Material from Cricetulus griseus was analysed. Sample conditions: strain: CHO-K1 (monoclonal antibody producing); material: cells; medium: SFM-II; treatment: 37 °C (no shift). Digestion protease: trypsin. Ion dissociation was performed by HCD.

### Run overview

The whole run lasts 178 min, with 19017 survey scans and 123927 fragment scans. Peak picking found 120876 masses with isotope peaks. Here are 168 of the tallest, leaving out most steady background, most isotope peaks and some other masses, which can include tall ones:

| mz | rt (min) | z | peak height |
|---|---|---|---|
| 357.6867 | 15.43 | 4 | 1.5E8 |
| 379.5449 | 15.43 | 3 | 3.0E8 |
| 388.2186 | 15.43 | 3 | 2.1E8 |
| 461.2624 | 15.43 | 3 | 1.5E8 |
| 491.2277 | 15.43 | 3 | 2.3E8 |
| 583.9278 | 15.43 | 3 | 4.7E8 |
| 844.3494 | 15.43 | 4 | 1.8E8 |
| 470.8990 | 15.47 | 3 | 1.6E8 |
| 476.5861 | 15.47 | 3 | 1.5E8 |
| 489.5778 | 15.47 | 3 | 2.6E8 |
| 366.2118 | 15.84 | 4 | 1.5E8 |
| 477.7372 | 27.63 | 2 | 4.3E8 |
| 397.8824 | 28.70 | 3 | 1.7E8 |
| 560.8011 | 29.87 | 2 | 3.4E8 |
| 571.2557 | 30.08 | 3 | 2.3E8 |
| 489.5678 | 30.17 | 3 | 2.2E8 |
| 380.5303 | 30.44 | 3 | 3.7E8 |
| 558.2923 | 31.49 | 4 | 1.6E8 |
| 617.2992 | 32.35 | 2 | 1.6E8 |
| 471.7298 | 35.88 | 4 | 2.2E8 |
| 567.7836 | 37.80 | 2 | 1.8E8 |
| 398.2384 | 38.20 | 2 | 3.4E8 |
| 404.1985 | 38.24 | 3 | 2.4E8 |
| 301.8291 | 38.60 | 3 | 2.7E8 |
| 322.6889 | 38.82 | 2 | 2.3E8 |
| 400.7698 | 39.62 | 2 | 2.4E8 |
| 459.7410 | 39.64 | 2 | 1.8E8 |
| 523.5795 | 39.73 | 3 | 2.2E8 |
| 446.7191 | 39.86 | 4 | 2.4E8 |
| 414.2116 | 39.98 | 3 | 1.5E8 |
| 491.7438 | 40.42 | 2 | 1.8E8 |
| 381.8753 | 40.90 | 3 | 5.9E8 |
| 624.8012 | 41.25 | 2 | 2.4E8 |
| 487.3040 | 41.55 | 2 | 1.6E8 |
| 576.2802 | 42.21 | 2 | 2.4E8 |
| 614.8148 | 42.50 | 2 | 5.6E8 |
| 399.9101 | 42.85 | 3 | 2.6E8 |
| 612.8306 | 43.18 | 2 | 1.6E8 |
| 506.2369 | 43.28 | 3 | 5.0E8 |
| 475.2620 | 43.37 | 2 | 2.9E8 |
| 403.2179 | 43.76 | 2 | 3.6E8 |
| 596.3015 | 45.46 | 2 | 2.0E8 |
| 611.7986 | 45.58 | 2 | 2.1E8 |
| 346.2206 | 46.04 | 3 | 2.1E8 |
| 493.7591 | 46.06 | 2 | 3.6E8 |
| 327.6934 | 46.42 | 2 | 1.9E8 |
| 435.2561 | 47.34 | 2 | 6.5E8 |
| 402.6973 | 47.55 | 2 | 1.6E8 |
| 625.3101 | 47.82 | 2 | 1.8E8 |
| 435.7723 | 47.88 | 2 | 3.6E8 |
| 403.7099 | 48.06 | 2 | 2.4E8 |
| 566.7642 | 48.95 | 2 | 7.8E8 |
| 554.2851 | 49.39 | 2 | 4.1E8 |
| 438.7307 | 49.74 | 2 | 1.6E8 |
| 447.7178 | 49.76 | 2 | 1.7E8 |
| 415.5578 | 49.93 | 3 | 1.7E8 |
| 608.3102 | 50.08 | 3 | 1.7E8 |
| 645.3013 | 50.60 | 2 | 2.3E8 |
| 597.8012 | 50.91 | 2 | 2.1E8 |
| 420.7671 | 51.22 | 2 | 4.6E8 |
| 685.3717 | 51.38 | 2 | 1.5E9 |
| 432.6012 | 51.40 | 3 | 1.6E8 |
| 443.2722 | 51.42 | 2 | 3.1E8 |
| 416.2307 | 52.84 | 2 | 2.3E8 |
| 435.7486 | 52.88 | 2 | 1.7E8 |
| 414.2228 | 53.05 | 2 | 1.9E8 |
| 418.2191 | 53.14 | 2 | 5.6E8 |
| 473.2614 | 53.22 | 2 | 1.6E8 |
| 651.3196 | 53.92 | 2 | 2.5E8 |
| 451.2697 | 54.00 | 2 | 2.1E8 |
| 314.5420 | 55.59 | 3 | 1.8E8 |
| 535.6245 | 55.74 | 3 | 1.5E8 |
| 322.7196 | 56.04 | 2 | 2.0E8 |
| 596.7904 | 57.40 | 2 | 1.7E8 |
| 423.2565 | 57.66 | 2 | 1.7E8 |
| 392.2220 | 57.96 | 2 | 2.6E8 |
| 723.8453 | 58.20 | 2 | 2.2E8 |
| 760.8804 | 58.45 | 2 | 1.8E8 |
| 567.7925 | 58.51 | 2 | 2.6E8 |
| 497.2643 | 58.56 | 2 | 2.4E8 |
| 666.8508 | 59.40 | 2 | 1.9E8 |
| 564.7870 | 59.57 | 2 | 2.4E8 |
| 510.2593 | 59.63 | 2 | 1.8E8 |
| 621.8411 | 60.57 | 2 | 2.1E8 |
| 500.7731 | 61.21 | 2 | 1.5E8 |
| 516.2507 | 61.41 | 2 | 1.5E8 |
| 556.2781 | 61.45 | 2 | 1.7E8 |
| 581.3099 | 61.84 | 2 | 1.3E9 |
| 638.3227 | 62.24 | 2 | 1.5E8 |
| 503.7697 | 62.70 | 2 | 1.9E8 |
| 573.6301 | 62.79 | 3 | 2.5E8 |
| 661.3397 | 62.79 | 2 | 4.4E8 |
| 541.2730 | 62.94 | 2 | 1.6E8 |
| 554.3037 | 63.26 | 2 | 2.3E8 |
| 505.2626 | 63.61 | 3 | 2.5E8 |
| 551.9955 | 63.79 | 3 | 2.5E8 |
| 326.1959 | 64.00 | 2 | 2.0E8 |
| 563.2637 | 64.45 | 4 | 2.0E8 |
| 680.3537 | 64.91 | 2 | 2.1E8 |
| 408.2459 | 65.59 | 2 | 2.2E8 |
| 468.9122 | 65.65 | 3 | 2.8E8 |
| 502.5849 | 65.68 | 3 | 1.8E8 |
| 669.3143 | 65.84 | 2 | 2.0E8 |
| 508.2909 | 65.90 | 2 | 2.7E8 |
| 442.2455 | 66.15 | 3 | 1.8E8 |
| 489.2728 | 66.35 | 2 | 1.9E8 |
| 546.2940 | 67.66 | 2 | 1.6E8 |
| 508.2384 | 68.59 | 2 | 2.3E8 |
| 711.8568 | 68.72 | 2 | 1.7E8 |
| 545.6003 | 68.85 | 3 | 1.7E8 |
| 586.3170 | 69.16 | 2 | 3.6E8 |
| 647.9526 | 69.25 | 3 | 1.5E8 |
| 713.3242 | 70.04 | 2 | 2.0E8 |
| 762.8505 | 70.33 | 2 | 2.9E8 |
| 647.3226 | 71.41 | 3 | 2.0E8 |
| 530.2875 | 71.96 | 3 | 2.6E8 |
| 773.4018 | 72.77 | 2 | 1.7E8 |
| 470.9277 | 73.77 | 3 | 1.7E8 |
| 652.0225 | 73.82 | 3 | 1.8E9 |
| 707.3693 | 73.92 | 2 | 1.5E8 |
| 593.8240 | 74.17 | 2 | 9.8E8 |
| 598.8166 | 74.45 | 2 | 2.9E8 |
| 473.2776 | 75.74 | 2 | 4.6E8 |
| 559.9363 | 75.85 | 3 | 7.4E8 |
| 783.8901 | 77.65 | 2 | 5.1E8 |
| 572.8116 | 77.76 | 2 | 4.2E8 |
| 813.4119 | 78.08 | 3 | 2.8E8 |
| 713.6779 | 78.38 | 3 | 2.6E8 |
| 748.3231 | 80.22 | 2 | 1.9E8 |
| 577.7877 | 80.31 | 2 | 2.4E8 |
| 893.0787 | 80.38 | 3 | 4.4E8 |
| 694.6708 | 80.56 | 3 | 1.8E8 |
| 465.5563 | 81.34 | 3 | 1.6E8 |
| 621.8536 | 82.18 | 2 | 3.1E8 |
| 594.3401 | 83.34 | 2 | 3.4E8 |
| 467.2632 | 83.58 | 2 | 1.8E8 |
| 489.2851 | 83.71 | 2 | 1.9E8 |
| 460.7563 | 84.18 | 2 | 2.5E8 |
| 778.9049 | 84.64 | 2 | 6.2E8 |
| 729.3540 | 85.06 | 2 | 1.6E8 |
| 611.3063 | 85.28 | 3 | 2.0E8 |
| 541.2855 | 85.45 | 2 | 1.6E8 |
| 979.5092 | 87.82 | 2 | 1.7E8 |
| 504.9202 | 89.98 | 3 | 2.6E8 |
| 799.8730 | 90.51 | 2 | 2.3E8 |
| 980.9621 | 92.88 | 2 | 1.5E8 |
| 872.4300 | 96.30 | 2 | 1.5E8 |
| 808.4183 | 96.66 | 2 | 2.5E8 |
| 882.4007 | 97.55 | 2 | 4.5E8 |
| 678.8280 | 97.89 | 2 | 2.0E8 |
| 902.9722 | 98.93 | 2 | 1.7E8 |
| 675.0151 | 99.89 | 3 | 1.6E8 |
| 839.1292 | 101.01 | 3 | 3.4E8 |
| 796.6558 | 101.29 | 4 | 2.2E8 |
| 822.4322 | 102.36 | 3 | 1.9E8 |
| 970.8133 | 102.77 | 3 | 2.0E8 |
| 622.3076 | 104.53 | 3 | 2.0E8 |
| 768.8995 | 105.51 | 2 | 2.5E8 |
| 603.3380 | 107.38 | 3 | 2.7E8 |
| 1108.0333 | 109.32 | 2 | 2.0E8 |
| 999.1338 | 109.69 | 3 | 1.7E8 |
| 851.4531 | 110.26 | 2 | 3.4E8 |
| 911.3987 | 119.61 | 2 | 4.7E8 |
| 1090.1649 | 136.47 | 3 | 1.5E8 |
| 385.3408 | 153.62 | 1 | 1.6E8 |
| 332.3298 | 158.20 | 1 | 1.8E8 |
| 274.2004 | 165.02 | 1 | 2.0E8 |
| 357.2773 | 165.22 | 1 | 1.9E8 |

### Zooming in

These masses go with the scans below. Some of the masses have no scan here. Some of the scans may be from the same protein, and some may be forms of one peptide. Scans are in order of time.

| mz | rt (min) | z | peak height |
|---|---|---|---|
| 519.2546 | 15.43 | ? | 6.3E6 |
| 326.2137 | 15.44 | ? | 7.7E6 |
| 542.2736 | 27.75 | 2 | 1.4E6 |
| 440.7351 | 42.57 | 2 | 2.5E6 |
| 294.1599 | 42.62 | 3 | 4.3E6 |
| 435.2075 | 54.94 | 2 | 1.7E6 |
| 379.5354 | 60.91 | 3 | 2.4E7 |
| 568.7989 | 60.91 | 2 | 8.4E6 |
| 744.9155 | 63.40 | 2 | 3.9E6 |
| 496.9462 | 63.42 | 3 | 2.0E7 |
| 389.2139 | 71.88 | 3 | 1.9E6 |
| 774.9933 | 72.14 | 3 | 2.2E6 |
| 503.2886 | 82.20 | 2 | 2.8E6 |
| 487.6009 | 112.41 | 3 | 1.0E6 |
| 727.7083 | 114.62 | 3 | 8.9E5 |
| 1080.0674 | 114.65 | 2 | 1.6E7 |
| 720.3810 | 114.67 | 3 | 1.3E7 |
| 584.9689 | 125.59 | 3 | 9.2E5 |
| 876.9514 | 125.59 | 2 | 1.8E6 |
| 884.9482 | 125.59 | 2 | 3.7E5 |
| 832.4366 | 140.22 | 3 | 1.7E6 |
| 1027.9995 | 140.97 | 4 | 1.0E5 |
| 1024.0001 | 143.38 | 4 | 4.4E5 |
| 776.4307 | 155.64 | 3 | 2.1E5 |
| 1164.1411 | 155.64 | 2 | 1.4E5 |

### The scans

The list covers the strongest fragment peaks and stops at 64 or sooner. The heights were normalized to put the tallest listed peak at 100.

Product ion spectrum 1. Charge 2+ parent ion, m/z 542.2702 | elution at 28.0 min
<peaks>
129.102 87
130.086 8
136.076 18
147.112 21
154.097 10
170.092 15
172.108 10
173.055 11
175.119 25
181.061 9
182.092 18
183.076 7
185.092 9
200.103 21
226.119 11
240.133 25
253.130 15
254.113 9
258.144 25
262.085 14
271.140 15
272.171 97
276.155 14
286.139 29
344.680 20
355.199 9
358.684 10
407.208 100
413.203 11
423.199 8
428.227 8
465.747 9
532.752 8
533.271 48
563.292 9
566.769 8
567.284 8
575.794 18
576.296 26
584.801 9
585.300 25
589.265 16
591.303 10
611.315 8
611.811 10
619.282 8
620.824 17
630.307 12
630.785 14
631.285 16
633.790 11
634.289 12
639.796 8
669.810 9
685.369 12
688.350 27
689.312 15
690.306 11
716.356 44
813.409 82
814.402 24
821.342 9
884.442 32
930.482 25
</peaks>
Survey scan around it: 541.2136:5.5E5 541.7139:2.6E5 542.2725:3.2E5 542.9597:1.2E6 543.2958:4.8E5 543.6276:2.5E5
Peak annotations: y1 175.119; y6 716.356; y6²⁺ 358.684; y7 813.409; y7²⁺ 407.208; y8 884.442; b2 200.103; b3 271.140; b2-H2O 182.092; b2-NH3 183.076; b3-H2O 253.130; b3-NH3 254.113; a2 172.108; precursor-H2O²⁺ 533.271; AAP internal 240.133
Top hit: QAAPPVEESR (prob. 90%)

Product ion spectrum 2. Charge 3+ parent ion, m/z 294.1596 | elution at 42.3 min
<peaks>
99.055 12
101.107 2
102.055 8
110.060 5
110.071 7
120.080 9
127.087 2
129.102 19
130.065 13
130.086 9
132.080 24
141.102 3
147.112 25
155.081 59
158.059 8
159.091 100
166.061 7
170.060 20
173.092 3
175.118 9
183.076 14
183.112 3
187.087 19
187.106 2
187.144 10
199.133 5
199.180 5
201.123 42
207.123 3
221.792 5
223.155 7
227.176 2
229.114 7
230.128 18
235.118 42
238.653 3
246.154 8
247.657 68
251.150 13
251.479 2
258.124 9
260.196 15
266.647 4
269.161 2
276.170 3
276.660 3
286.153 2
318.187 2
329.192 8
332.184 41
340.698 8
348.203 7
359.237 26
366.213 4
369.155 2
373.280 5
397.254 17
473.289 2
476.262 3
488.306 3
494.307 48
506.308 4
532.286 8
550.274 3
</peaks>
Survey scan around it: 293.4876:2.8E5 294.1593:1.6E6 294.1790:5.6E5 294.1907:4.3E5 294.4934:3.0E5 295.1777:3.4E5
Peak annotations: y1 147.112; y2 260.196; y3 397.254; y3²⁺ 199.133; y4 494.307; y4²⁺ 247.657; y5²⁺ 340.698; y1-H2O 129.102; y1-NH3 130.086; y5-NH3²⁺ 332.184; b2-H2O 183.076; b3-H2O 369.155; a1 102.055; a2 173.092; PH-CO internal 207.123; HI-CO internal 223.155; AW-CO internal 230.128; PH internal 235.118; HI internal 251.150; AW internal 258.124; PHI internal 348.203; K immonium 101.107; H immonium 110.071; W immonium 159.091
Top hit: EAWPHIK (prob. 99%)

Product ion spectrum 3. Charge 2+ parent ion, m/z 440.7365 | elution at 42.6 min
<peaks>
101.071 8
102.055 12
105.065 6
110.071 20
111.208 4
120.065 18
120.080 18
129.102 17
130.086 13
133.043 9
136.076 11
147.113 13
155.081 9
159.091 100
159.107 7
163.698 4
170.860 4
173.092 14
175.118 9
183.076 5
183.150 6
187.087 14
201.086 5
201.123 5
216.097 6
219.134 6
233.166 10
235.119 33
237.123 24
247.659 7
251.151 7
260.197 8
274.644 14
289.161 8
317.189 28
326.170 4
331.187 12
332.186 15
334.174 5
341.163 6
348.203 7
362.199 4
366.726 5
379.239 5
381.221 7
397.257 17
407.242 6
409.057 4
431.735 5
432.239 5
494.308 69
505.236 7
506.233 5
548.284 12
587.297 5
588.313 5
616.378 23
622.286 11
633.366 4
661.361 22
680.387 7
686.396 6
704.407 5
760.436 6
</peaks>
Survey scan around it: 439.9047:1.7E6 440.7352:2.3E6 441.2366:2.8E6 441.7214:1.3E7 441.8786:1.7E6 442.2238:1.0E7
The same neutral mass as scan 2, in a different charge state and at about the same time. Shared peaks include that scan's y1, y2, y3, y4 and y4²⁺.
Peak annotations: y1 147.113; y2 260.197; y3 397.257; y4 494.308; y4²⁺ 247.659; y5 680.387; b2 201.086; y1-H2O 129.102; y1-NH3 130.086; y5-NH3²⁺ 332.186; b2-H2O 183.076; a1 102.055; a2 173.092; precursor-H2O²⁺ 431.735; PH internal 235.119; HI internal 251.151; PHI internal 348.203; H immonium 110.071; W immonium 159.091; precursor-H2O²⁺ iso1 432.239
Top hit: EAWPHIK (prob. 98%)

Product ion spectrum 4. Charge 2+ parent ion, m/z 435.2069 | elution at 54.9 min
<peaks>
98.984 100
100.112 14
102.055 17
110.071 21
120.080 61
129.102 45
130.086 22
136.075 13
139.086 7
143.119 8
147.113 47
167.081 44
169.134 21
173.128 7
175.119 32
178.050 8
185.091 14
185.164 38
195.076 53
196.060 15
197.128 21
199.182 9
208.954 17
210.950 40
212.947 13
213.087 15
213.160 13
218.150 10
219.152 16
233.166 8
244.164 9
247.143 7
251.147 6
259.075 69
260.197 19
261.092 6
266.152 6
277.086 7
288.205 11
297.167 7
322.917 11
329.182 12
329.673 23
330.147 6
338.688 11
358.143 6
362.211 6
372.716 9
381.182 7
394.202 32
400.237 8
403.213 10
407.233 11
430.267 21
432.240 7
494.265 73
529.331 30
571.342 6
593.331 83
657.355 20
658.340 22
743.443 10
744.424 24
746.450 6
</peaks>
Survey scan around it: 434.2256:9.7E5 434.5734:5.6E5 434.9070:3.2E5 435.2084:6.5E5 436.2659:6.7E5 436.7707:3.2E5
Peak annotations: y1 147.113; y2 260.197; y3 407.233; y4 494.265; y5 593.331; y5²⁺ 297.167; b2 277.086; y1-H2O 129.102; y1-NH3 130.086; y4-CH4SO 430.267; y5-CH4SO 529.331; b2-CH4SO 213.087; b2-H2O 259.075; b3-H2O 358.143; a1 102.055; precursor-CH4SO²⁺ 403.213
Top hit: EM(+15.99)VSM(+15.99)LK (prob. 99%)

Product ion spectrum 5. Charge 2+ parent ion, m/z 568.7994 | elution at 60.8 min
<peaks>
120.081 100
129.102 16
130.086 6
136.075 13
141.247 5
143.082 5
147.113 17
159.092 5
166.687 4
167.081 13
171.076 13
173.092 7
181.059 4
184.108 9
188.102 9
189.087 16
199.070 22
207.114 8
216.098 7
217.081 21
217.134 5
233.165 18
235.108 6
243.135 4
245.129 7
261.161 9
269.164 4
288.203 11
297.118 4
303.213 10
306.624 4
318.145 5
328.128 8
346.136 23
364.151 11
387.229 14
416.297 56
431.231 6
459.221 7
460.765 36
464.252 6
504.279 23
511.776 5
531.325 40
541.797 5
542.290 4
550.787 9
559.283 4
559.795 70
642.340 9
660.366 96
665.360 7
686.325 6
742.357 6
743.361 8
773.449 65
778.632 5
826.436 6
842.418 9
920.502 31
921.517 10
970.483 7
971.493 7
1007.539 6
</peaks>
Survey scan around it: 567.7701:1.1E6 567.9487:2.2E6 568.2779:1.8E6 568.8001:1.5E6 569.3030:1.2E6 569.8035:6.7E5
Peak annotations: y1 147.113; y2 303.213; y3 416.297; y4 531.325; y5 660.366; y6 773.449; y6²⁺ 387.229; y7²⁺ 460.765; y8 1007.539; y8²⁺ 504.279; b2 217.081; b3 364.151; y1-H2O 129.102; y1-NH3 130.086; b2-H2O 199.070; b3-H2O 346.136; b4-H2O 459.221; a2 189.087; precursor-H2O²⁺ 559.795; SF-CO internal 207.114; FL-CO internal 233.165; SF internal 235.108; LE internal 243.135; FL internal 261.161; F immonium 120.081
Top hit: ESFLEDIRK (prob. 99%)

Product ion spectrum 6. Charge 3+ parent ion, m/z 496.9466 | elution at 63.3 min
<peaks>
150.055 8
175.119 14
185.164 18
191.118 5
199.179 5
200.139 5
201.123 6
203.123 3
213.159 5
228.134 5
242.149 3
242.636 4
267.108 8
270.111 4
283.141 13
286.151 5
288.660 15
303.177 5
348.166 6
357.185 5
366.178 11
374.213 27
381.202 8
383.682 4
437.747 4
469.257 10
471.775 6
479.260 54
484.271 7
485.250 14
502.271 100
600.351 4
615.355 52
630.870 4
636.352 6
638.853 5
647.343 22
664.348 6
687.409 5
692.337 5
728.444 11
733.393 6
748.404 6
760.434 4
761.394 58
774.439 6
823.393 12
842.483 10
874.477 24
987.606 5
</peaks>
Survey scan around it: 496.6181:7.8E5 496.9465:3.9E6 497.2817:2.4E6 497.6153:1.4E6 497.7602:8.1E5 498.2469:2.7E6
Peak annotations: y1 175.119; y2 303.177; y3 374.213; y4 502.271; y5 615.355; y6 728.444; y7 842.483; b2 267.108; b3 366.178; b4 479.260; b5²⁺ 288.660; b6 647.343; b7 761.394; b7²⁺ 381.202; b8 874.477; b8²⁺ 437.747; y2-NH3 286.151; y3-NH3 357.185; y4-NH3 485.250; b3-H2O 348.166; a7 733.393; VL-CO internal 185.164; NL-CO internal 200.139; VL internal 213.159; NL internal 228.134; IQ internal 242.149; PAN internal 283.141
Top hit: HEVLPANLIQAQR (prob. 99%)

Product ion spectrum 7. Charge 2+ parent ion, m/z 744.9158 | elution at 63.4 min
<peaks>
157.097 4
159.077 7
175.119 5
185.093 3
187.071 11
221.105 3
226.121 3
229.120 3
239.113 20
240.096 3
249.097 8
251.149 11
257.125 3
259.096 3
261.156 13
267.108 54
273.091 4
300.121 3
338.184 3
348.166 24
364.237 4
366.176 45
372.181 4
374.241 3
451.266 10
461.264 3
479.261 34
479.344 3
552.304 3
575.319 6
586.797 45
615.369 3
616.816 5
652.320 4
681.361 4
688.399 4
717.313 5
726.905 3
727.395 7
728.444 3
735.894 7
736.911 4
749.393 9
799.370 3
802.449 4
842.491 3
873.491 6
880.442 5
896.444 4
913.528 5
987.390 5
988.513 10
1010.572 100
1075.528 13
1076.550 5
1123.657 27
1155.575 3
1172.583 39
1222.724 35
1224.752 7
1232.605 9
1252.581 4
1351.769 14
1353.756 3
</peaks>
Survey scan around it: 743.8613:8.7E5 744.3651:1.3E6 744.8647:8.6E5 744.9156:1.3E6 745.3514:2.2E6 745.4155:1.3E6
The same neutral mass as scan 6, at another charge and at about the same time. Recurring here: scan 6's b2, b3, b4, y1, y6 and y7.
Peak annotations: y1 175.119; y6 728.444; y7 842.491; y8 913.528; y9 1010.572; y10 1123.657; y11 1222.724; y12 1351.769; b2 267.108; b3 366.176; b4 479.261; b2-H2O 249.097; b3-H2O 348.166; a2 239.113; a3 338.184; EV internal 229.120
Top hit: HEVLPANLIQAQR (prob. 99%)
Likely interfering peptide: LHISPSNMTNQNTNEYLEK/3 at m/z 745.02, with b2 251.149; b3 364.237; b4 451.266; y4 552.304; b7 749.393; y10 1252.581

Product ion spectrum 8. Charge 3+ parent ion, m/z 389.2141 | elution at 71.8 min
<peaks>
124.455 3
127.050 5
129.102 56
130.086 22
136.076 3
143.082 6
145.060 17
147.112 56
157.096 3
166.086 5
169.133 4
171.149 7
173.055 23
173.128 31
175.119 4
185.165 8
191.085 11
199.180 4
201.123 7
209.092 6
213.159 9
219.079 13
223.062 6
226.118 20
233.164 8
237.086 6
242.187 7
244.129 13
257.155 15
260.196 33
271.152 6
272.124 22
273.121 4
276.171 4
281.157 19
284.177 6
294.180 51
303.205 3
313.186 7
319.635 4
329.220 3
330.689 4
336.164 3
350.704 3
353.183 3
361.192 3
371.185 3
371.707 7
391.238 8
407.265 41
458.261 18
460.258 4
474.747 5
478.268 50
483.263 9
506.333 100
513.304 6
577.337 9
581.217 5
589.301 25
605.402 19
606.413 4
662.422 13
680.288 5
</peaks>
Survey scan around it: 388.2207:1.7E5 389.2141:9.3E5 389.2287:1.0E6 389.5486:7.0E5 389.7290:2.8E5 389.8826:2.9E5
Peak annotations: y1 147.112; y2 260.196; y3 391.238; y4 478.268; y5 577.337; y8²⁺ 483.263; b2 201.123; b3 329.220; b4 458.261; b5 589.301; y1-H2O 129.102; y1-NH3 130.086; y2-H2O 242.187; y4-H2O 460.258; y8-NH3²⁺ 474.747; a2 173.128
Top hit: SLKEMVSMLK (prob. 99%)
Likely interfering peptide: DGVVLFK/2 at m/z 389.23, with b2 173.055; b3 272.124; y2 294.180; y3 407.265; y4 506.333; y5 605.402; y6 662.422

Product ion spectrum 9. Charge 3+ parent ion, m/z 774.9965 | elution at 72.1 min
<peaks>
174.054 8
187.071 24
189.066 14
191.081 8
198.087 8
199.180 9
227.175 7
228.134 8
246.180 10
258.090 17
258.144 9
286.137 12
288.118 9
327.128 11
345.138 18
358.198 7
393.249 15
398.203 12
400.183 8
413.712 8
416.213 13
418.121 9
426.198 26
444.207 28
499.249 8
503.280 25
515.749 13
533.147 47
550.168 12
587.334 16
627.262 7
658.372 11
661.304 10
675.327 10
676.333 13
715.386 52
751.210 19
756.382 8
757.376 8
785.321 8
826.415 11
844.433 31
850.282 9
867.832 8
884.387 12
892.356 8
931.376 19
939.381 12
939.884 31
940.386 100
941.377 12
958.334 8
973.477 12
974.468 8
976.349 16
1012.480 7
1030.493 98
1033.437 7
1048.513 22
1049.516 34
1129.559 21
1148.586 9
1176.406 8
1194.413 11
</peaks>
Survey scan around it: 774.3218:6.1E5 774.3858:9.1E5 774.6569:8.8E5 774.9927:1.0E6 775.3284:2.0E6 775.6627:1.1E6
Peak annotations: y2 246.180; y3 393.249; y5 587.334; y6 658.372; y7 715.386; y7²⁺ 358.198; y8 844.433; y9 973.477; y10 1030.493; y10²⁺ 515.749; y11 1129.559; y16²⁺ 940.386; b3 258.144; b5 444.207; b9 976.349; b10 1194.413; y8-H2O 826.415; y8-H2O²⁺ 413.712; y10-H2O 1012.480; y16-H2O²⁺ 931.376; b5-H2O 426.198; b9-H2O 958.334; b10-H2O 1176.406; a5 416.213; GE internal 187.071; PC(+57.02) internal 258.090; VGE internal 286.137; TGE internal 288.118; GTGE internal 345.138; PC(+57.02)C(+57.02) internal 418.121; PC(+57.02)C(+57.02)D internal 533.147; PC(+57.02)C(+57.02)DW(+31.99) internal 751.210; PC(+57.02)C(+57.02)DW(+31.99)V internal 850.282
Top hit: VGTGEPC(+57.02)C(+57.02)DW(+31.99)VGEEGAGHFVK (prob. 90%)

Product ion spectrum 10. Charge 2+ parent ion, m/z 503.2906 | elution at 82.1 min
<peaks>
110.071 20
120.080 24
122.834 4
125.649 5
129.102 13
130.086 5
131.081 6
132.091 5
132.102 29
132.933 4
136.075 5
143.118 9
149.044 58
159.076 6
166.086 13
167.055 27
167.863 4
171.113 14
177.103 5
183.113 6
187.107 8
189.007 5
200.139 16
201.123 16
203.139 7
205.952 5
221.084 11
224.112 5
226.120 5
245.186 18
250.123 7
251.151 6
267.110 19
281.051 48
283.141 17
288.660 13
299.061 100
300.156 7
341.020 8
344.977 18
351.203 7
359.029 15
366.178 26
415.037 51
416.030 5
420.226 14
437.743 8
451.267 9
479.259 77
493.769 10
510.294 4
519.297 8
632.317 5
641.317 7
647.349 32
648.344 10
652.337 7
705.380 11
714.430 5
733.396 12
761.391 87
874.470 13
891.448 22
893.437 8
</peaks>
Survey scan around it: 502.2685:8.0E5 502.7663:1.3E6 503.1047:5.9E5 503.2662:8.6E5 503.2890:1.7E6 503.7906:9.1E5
Compared with scan 7, the neutral mass is about 483.25 Da lighter. The peaks in common include that scan's b2, b3 and b4. Moved by the same mass: that scan's y6 to 245.186 (y2 here).
Peak annotations: y1 132.102; y2 245.186; b2 267.110; b3 366.178; b4 479.259; b5²⁺ 288.660; b6 647.349; b7 761.391; b8 874.470; b8²⁺ 437.743; y5-NH3 510.294; a4 451.267; a7 733.396; PAN internal 283.141; H immonium 110.071
Top hit: HEVLPANLI (prob. 99%)

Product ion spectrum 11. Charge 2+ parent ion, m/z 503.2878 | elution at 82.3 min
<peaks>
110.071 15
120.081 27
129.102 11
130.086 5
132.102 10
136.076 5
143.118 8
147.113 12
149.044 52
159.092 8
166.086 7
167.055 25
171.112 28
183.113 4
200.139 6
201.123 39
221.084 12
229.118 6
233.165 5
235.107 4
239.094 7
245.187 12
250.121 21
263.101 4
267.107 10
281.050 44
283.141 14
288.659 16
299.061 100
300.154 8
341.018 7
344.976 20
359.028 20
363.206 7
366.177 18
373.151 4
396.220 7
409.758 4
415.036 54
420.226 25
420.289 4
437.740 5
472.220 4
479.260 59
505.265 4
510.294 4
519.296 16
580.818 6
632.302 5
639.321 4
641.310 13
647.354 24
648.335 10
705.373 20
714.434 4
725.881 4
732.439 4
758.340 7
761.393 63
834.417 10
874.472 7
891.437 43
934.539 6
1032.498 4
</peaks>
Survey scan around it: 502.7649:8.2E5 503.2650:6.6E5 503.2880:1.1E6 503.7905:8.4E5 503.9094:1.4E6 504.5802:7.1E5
Same precursor as scan 10 and at about the same time. Recurring here: that scan's b4, b5²⁺, b6, b7, b8, b8²⁺, y1 and y2.
Peak annotations: y1 132.102; y2 245.187; b2 267.107; b3 366.177; b4 479.260; b5²⁺ 288.659; b6 647.354; b7 761.393; b8 874.472; b8²⁺ 437.740; y5-NH3 510.294; PAN internal 283.141; LPAN internal 396.220; H immonium 110.071
Top hit: HEVLPANLI (prob. 99%)

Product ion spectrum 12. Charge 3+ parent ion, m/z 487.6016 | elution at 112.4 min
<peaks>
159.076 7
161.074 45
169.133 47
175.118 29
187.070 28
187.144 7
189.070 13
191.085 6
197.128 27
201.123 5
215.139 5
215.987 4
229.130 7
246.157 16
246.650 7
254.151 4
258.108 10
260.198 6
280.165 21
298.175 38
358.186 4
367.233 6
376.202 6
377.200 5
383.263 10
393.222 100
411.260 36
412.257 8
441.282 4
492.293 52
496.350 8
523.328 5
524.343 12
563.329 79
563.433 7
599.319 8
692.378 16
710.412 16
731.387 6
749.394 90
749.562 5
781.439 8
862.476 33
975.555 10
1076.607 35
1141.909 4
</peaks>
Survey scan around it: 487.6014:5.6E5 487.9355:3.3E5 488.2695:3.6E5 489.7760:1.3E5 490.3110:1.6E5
Peak annotations: y1 175.118; y2 246.157; y3 393.222; y4 492.293; y4²⁺ 246.650; y5 563.329; y6 692.378; y7 749.394; y8 862.476; y9 975.555; y10 1076.607; b2 189.070; b6 599.319; y2-NH3 229.130; y3-NH3 376.202; y7-H2O 731.387; a2 161.074; GE-CO internal 159.076; PV-CO internal 169.133; GE internal 187.070; TL-CO internal 187.144; PV internal 197.128; VT internal 201.123; TL internal 215.139; GEA internal 258.108; PVT-H2O internal 280.165; PVT internal 298.175; PVTL internal 411.260; PVTLI internal 524.343
Top hit: GMPVTLIGEAVFAR (prob. 99%)

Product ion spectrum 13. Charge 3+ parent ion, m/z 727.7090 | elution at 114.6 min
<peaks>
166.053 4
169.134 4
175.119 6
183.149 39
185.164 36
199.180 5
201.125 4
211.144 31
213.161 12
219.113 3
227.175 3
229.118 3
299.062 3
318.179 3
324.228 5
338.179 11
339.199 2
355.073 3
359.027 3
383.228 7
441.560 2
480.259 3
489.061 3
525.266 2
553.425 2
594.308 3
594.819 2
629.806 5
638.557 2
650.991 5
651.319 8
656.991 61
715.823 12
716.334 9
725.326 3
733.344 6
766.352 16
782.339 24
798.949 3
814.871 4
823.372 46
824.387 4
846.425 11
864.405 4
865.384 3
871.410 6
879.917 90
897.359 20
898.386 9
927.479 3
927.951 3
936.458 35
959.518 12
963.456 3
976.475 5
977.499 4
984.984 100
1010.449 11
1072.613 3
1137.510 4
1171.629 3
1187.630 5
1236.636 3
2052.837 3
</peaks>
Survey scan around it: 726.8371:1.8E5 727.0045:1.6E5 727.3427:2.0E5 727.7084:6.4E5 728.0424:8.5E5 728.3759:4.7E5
Peak annotations: y1 175.119; y2 338.179; y6 725.326; y7 782.339; y8 897.359; y9 1010.449; y11 1236.636; y13²⁺ 715.823; y14²⁺ 766.352; y15²⁺ 823.372; y16²⁺ 879.917; y17²⁺ 936.458; y18²⁺ 984.984; y18³⁺ 656.991; b2 213.161; y15-NH3²⁺ 814.871; y16-NH3²⁺ 871.410; y17-NH3²⁺ 927.951; y18-NH3²⁺ 976.475; b9-H2O 927.479; a2 185.164; PL-CO internal 183.149; LL-CO internal 199.180; PL internal 211.144; LL internal 227.175; ID internal 229.118; PLL internal 324.228
Top hit: LVPLLNTGDIIIDGGNSEYR, carrying a sodium ion in place of a proton (+21.982 Da) at an undetermined site (prob. 90%)

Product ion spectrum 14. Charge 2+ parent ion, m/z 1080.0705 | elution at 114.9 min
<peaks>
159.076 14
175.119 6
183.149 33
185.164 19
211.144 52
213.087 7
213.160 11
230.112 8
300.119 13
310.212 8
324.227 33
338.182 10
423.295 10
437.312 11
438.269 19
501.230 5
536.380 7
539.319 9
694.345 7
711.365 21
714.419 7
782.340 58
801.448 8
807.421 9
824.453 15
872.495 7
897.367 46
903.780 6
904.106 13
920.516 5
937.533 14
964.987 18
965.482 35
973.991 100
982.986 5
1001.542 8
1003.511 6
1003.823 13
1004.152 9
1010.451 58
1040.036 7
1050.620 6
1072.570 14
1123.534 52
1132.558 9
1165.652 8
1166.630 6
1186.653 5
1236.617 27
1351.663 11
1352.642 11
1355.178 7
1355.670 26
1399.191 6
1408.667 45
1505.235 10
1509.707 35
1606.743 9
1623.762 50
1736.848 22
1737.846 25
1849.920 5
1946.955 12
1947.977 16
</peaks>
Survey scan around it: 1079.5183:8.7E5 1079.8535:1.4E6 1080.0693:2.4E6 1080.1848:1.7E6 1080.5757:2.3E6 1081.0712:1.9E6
Relative to scan 13, this peptide measures about 21.98 Da lighter. Recurring here: scan 13's b2, y1, y2, y7, y8, y9 and y11. Shifted by that mass, divided by the ion's charge: that scan's y18²⁺ to 973.991.
Peak annotations: y1 175.119; y2 338.182; y7 782.340; y8 897.367; y9 1010.451; y10 1123.534; y11 1236.617; y13 1408.667; y14 1509.707; y15 1623.762; y16 1736.848; y17 1849.920; y18²⁺ 973.991; b2 213.160; b3 310.212; b4 423.295; b5 536.380; y15-NH3 1606.743; y18-H2O²⁺ 964.987; y18-NH3²⁺ 965.482; a2 185.164; TG internal 159.076; PL-CO internal 183.149; PL internal 211.144; PLL internal 324.227; PLLN internal 438.269; PLLNT internal 539.319; y16 iso1 1737.846
Top hit: LVPLLNTGDIIIDGGNSEYR (prob. 99%)

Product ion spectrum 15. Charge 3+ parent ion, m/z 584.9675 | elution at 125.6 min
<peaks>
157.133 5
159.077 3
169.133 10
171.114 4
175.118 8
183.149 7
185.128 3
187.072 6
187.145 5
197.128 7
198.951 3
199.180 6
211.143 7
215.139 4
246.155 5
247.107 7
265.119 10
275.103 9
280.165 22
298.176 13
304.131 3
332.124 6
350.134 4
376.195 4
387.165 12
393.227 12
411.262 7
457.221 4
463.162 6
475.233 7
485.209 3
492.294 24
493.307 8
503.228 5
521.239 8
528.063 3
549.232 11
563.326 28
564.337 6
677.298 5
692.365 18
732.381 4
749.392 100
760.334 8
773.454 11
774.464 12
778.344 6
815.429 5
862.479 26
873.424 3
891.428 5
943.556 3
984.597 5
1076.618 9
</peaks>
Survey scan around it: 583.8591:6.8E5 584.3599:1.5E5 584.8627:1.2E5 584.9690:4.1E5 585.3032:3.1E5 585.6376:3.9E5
Compared with scan 12, this peptide measures about 292.10 Da heavier. Recurring here: that scan's y2, y3, y4, y5, y6, y7, y8 and y10. Shifted by that mass: scan 12's b6 to 891.428 (b8 here).
Peak annotations: y1 175.118; y2 246.155; y3 393.227; y4 492.294; y5 563.326; y6 692.365; y7 749.392; y8 862.479; y10 1076.618; b3 350.134; b6 677.298; b7 778.344; b8 891.428; y3-NH3 376.195; y7-NH3 732.381; b2-H2O 275.103; b3-H2O 332.124; b4-H2O 463.162; b7-H2O 760.334; b8-H2O 873.424; a2 265.119; GE-CO internal 159.077; PV-CO internal 169.133; IG internal 171.114; GE internal 187.072; TL-CO internal 187.145; PV internal 197.128; TL internal 215.139; PVT-H2O internal 280.165; PVT internal 298.176; PVTL internal 411.262
Top hit: EYGMPVTLIGEAVFAR (prob. 99%)

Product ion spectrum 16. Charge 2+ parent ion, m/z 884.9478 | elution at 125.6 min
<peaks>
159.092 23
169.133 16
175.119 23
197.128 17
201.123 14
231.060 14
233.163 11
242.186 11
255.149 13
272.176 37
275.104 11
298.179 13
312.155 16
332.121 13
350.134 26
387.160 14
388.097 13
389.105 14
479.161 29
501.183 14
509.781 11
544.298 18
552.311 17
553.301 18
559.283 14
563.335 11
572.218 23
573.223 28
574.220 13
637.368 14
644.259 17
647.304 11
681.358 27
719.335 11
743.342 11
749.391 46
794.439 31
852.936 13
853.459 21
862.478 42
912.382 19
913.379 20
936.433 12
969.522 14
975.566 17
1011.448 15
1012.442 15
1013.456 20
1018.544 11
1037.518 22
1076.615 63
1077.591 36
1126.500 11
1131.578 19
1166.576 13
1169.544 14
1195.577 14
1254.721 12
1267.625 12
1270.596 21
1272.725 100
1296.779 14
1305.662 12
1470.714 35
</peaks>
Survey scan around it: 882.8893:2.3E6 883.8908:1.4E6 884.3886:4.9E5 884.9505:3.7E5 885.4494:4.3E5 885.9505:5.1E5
Against scan 15, this peptide measures about 16.00 Da heavier. Recurring here: scan 15's b3, y1, y5, y7, y8 and y10.
Peak annotations: y1 175.119; y5 563.335; y7 749.391; y8 862.478; y9 975.566; y10 1076.615; y12 1272.725; b3 350.134; y12-H2O 1254.721; b2-H2O 275.104; b3-H2O 332.121; b4-H2O 479.161
Top hit: EYGM(+15.99)PVTLIGEAVFAR (prob. 99%)

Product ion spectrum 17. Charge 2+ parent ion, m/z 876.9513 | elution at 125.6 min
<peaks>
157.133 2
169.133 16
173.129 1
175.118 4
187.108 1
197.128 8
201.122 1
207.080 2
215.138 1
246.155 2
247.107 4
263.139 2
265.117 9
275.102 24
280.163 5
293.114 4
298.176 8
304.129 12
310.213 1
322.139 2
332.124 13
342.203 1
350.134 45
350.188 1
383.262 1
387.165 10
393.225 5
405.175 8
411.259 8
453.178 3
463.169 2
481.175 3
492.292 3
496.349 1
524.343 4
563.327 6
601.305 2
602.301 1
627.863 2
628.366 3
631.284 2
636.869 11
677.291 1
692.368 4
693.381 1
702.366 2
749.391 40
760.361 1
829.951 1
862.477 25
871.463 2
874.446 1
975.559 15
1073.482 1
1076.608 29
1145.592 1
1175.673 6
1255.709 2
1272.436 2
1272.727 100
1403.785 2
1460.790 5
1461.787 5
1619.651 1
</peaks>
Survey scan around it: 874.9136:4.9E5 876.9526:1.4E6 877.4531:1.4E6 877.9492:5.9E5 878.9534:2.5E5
Same neutral mass as scan 15, in a different charge state and at about the same time. The peaks in common include that scan's y2, y3, y4, y5, y6, y7, y8 and y10.
Peak annotations: y1 175.118; y2 246.155; y3 393.225; y4 492.292; y5 563.327; y6 692.368; y7 749.391; y8 862.477; y9 975.559; y10 1076.608; y11 1175.673; y12 1272.727; y12²⁺ 636.869; y14 1460.790; b2 293.114; b3 350.134; b4 481.175; b6 677.291; y12-NH3 1255.709; y12-H2O²⁺ 627.863; y13-H2O²⁺ 693.381; b2-H2O 275.102; b3-H2O 332.124; a2 265.117; a3 322.139; a4 453.178; PV-CO internal 169.133; VT-CO internal 173.129; PV internal 197.128; VT internal 201.122; TL internal 215.138; PVT-H2O internal 280.163; PVT internal 298.176; PVTL internal 411.259; PVTLI internal 524.343; y12-H2O²⁺ iso1 628.366; y14 iso1 1461.787
Top hit: EYGMPVTLIGEAVFAR (prob. 99%)

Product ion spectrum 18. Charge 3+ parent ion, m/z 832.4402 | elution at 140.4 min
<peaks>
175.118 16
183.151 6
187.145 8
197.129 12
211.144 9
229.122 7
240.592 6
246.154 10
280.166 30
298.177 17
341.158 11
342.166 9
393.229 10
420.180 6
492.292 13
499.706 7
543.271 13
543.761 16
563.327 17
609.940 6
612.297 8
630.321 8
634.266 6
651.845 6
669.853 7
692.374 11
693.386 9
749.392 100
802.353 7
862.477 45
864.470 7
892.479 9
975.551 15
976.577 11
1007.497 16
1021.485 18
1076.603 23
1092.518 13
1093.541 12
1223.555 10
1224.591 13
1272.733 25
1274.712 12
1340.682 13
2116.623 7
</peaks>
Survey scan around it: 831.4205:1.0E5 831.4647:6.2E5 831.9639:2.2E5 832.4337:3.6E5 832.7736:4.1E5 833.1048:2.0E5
Compared with scan 17, the neutral mass is about 742.41 Da heavier. Shared peaks include that scan's y4, y5, y6, y7, y8, y9, y10 and y12.
Peak annotations: y1 175.118; y2 246.154; y3 393.229; y4 492.292; y5 563.327; y6 692.374; y7 749.392; y8 862.477; y9 975.551; y10 1076.603; y12 1272.733; b6 630.321; b10 1092.518; b11 1223.555; y13-H2O²⁺ 693.386; b3-H2O 341.158; PV internal 197.129; PVT-H2O internal 280.166; PVT internal 298.177
Top hit: WTAISALEYGMPVTLIGEAVFAR (prob. 99%)

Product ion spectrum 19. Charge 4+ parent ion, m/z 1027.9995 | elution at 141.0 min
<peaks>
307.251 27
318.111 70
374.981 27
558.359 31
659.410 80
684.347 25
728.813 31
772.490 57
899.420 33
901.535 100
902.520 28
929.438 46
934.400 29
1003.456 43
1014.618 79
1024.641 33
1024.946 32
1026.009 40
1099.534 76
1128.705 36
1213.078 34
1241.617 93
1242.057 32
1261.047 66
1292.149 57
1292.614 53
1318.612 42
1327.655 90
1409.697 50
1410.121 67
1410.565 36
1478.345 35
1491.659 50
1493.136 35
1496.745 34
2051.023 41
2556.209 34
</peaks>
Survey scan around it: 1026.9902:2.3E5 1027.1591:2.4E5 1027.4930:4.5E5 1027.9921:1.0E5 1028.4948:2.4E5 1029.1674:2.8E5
Peak annotations: y5 558.359; y6 659.410; y7 772.490; y8 901.535; y9 1014.618; b13²⁺ 728.813; b25²⁺ 1491.659
Top hit: DVLGMQHEEM(+15.99)AQAFEEWNKTELDSFLIEITANILK (prob. 40%); DVLGM(+15.99)QHEEMAQAFEEWNKTELDSFLIEITANILK (prob. 20%); something unlisted (prob. 40%)
Same sequence; the site is what is uncertain.

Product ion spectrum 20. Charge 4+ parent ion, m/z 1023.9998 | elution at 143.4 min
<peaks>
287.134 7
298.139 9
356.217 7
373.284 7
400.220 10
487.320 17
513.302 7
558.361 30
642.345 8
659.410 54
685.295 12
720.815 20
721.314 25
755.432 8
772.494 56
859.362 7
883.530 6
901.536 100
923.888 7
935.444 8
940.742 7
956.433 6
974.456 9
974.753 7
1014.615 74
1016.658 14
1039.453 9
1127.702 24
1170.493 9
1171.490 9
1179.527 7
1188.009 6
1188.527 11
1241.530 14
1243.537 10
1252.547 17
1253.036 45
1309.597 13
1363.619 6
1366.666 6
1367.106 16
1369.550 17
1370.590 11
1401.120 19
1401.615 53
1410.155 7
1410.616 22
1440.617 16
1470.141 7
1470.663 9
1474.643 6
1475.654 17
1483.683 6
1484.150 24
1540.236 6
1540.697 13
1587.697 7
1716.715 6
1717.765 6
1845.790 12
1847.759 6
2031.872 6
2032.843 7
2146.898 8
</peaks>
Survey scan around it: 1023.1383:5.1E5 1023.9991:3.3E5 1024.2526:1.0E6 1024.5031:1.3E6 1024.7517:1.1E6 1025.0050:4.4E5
Peak annotations: y3 373.284; y4 487.320; y5 558.361; y6 659.410; y7 772.494; y8 901.536; y9 1014.615; y10 1127.702; b9 1039.453; b10 1170.493; b11 1241.530; b12²⁺ 685.295; b13 1440.617; b13²⁺ 720.815; b14 1587.697; b15 1716.715; b16 1845.790; b17 2031.872; b21²⁺ 1252.547; y8-H2O 883.530; b20-NH3²⁺ 1179.527; b21-H2O²⁺ 1243.537; b24-H2O²⁺ 1401.120; b24-NH3²⁺ 1401.615; b25-H2O²⁺ 1474.643; TAN internal 287.134; LIE internal 356.217; ITAN internal 400.220; b13²⁺ iso1 721.314; b10 iso1 1171.490
Top hit: DVLGMQHEEMAQAFEEWNKTELDSFLIEITANILK (prob. 99%)

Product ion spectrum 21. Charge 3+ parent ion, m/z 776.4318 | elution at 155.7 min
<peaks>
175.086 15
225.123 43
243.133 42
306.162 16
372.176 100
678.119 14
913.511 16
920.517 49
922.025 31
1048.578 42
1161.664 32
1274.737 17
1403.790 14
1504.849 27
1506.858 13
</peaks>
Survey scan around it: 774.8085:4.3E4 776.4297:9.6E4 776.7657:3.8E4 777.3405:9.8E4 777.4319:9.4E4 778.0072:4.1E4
Peak annotations: y8 920.517; y9 1048.578; y10 1161.664; y11 1274.737; y12 1403.790; y13 1504.849; y17²⁺ 922.025; b2 243.133; b3 372.176; y17-NH3²⁺ 913.511; b2-H2O 225.123
Top hit: (+42.01)-SIEIPAGLTELLQGFTVEVLR (prob. 90%)

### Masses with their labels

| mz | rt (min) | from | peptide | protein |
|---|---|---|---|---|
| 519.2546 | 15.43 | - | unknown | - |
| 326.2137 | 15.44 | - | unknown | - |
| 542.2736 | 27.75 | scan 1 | QAAPPVEESR | Tmx4 |
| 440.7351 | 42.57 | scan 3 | EAWPHIK | Pgd |
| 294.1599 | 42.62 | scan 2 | EAWPHIK | Pgd |
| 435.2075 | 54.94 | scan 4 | EM(+15.99)VSM(+15.99)LK | Pgd |
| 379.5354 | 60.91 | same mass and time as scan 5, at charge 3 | ESFLEDIRK | Pgd |
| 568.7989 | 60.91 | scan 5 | ESFLEDIRK | Pgd |
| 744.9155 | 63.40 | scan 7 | HEVLPANLIQAQR | Pgd |
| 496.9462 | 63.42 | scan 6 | HEVLPANLIQAQR | Pgd |
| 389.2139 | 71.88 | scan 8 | SLKEMVSMLK | Pgd |
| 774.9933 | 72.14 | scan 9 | VGTGEPC(+57.02)C(+57.02)DW(+31.99)VGEEGAGHFVK | Pgd |
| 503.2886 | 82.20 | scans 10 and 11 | HEVLPANLI | Pgd |
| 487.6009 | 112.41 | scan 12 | GMPVTLIGEAVFAR | Pgd |
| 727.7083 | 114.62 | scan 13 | LVPLLNTGDIIIDGGNSEYR + a sodium ion in place of a proton (+21.982 Da) (site open) | Pgd |
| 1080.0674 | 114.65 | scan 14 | LVPLLNTGDIIIDGGNSEYR | Pgd |
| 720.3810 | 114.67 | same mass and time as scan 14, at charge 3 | LVPLLNTGDIIIDGGNSEYR | Pgd |
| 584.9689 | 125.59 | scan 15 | EYGMPVTLIGEAVFAR | Pgd |
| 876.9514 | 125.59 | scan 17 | EYGMPVTLIGEAVFAR | Pgd |
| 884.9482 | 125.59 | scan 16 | EYGM(+15.99)PVTLIGEAVFAR | Pgd |
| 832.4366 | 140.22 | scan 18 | WTAISALEYGMPVTLIGEAVFAR | Pgd |
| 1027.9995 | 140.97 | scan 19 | DVLGMQHEEM(+15.99)AQAFEEWNKTELDSFLIEITANILK (only a guess) | Pgd, if the peptide is right |
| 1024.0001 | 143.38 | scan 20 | DVLGMQHEEMAQAFEEWNKTELDSFLIEITANILK | Pgd |
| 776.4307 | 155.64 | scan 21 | (+42.01)-SIEIPAGLTELLQGFTVEVLR | Prkar2b |
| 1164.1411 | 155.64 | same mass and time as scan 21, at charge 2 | (+42.01)-SIEIPAGLTELLQGFTVEVLR | Prkar2b |

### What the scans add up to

- Scans 2, 3, 4, 5, 6, 7, 8, 9, 10, 11, 12, 13, 14, 15, 16, 17, 18 and 20: 12 peptides of 6-phosphogluconate dehydrogenase, decarboxylating (Pgd, A0A8C2LHM0). These scans cover residues 57-66, 88-107, 148-154, 164-184, 207-241, 266-288, 317-325 and 435-447 of its 483 residues. Scan 19 may belong here too.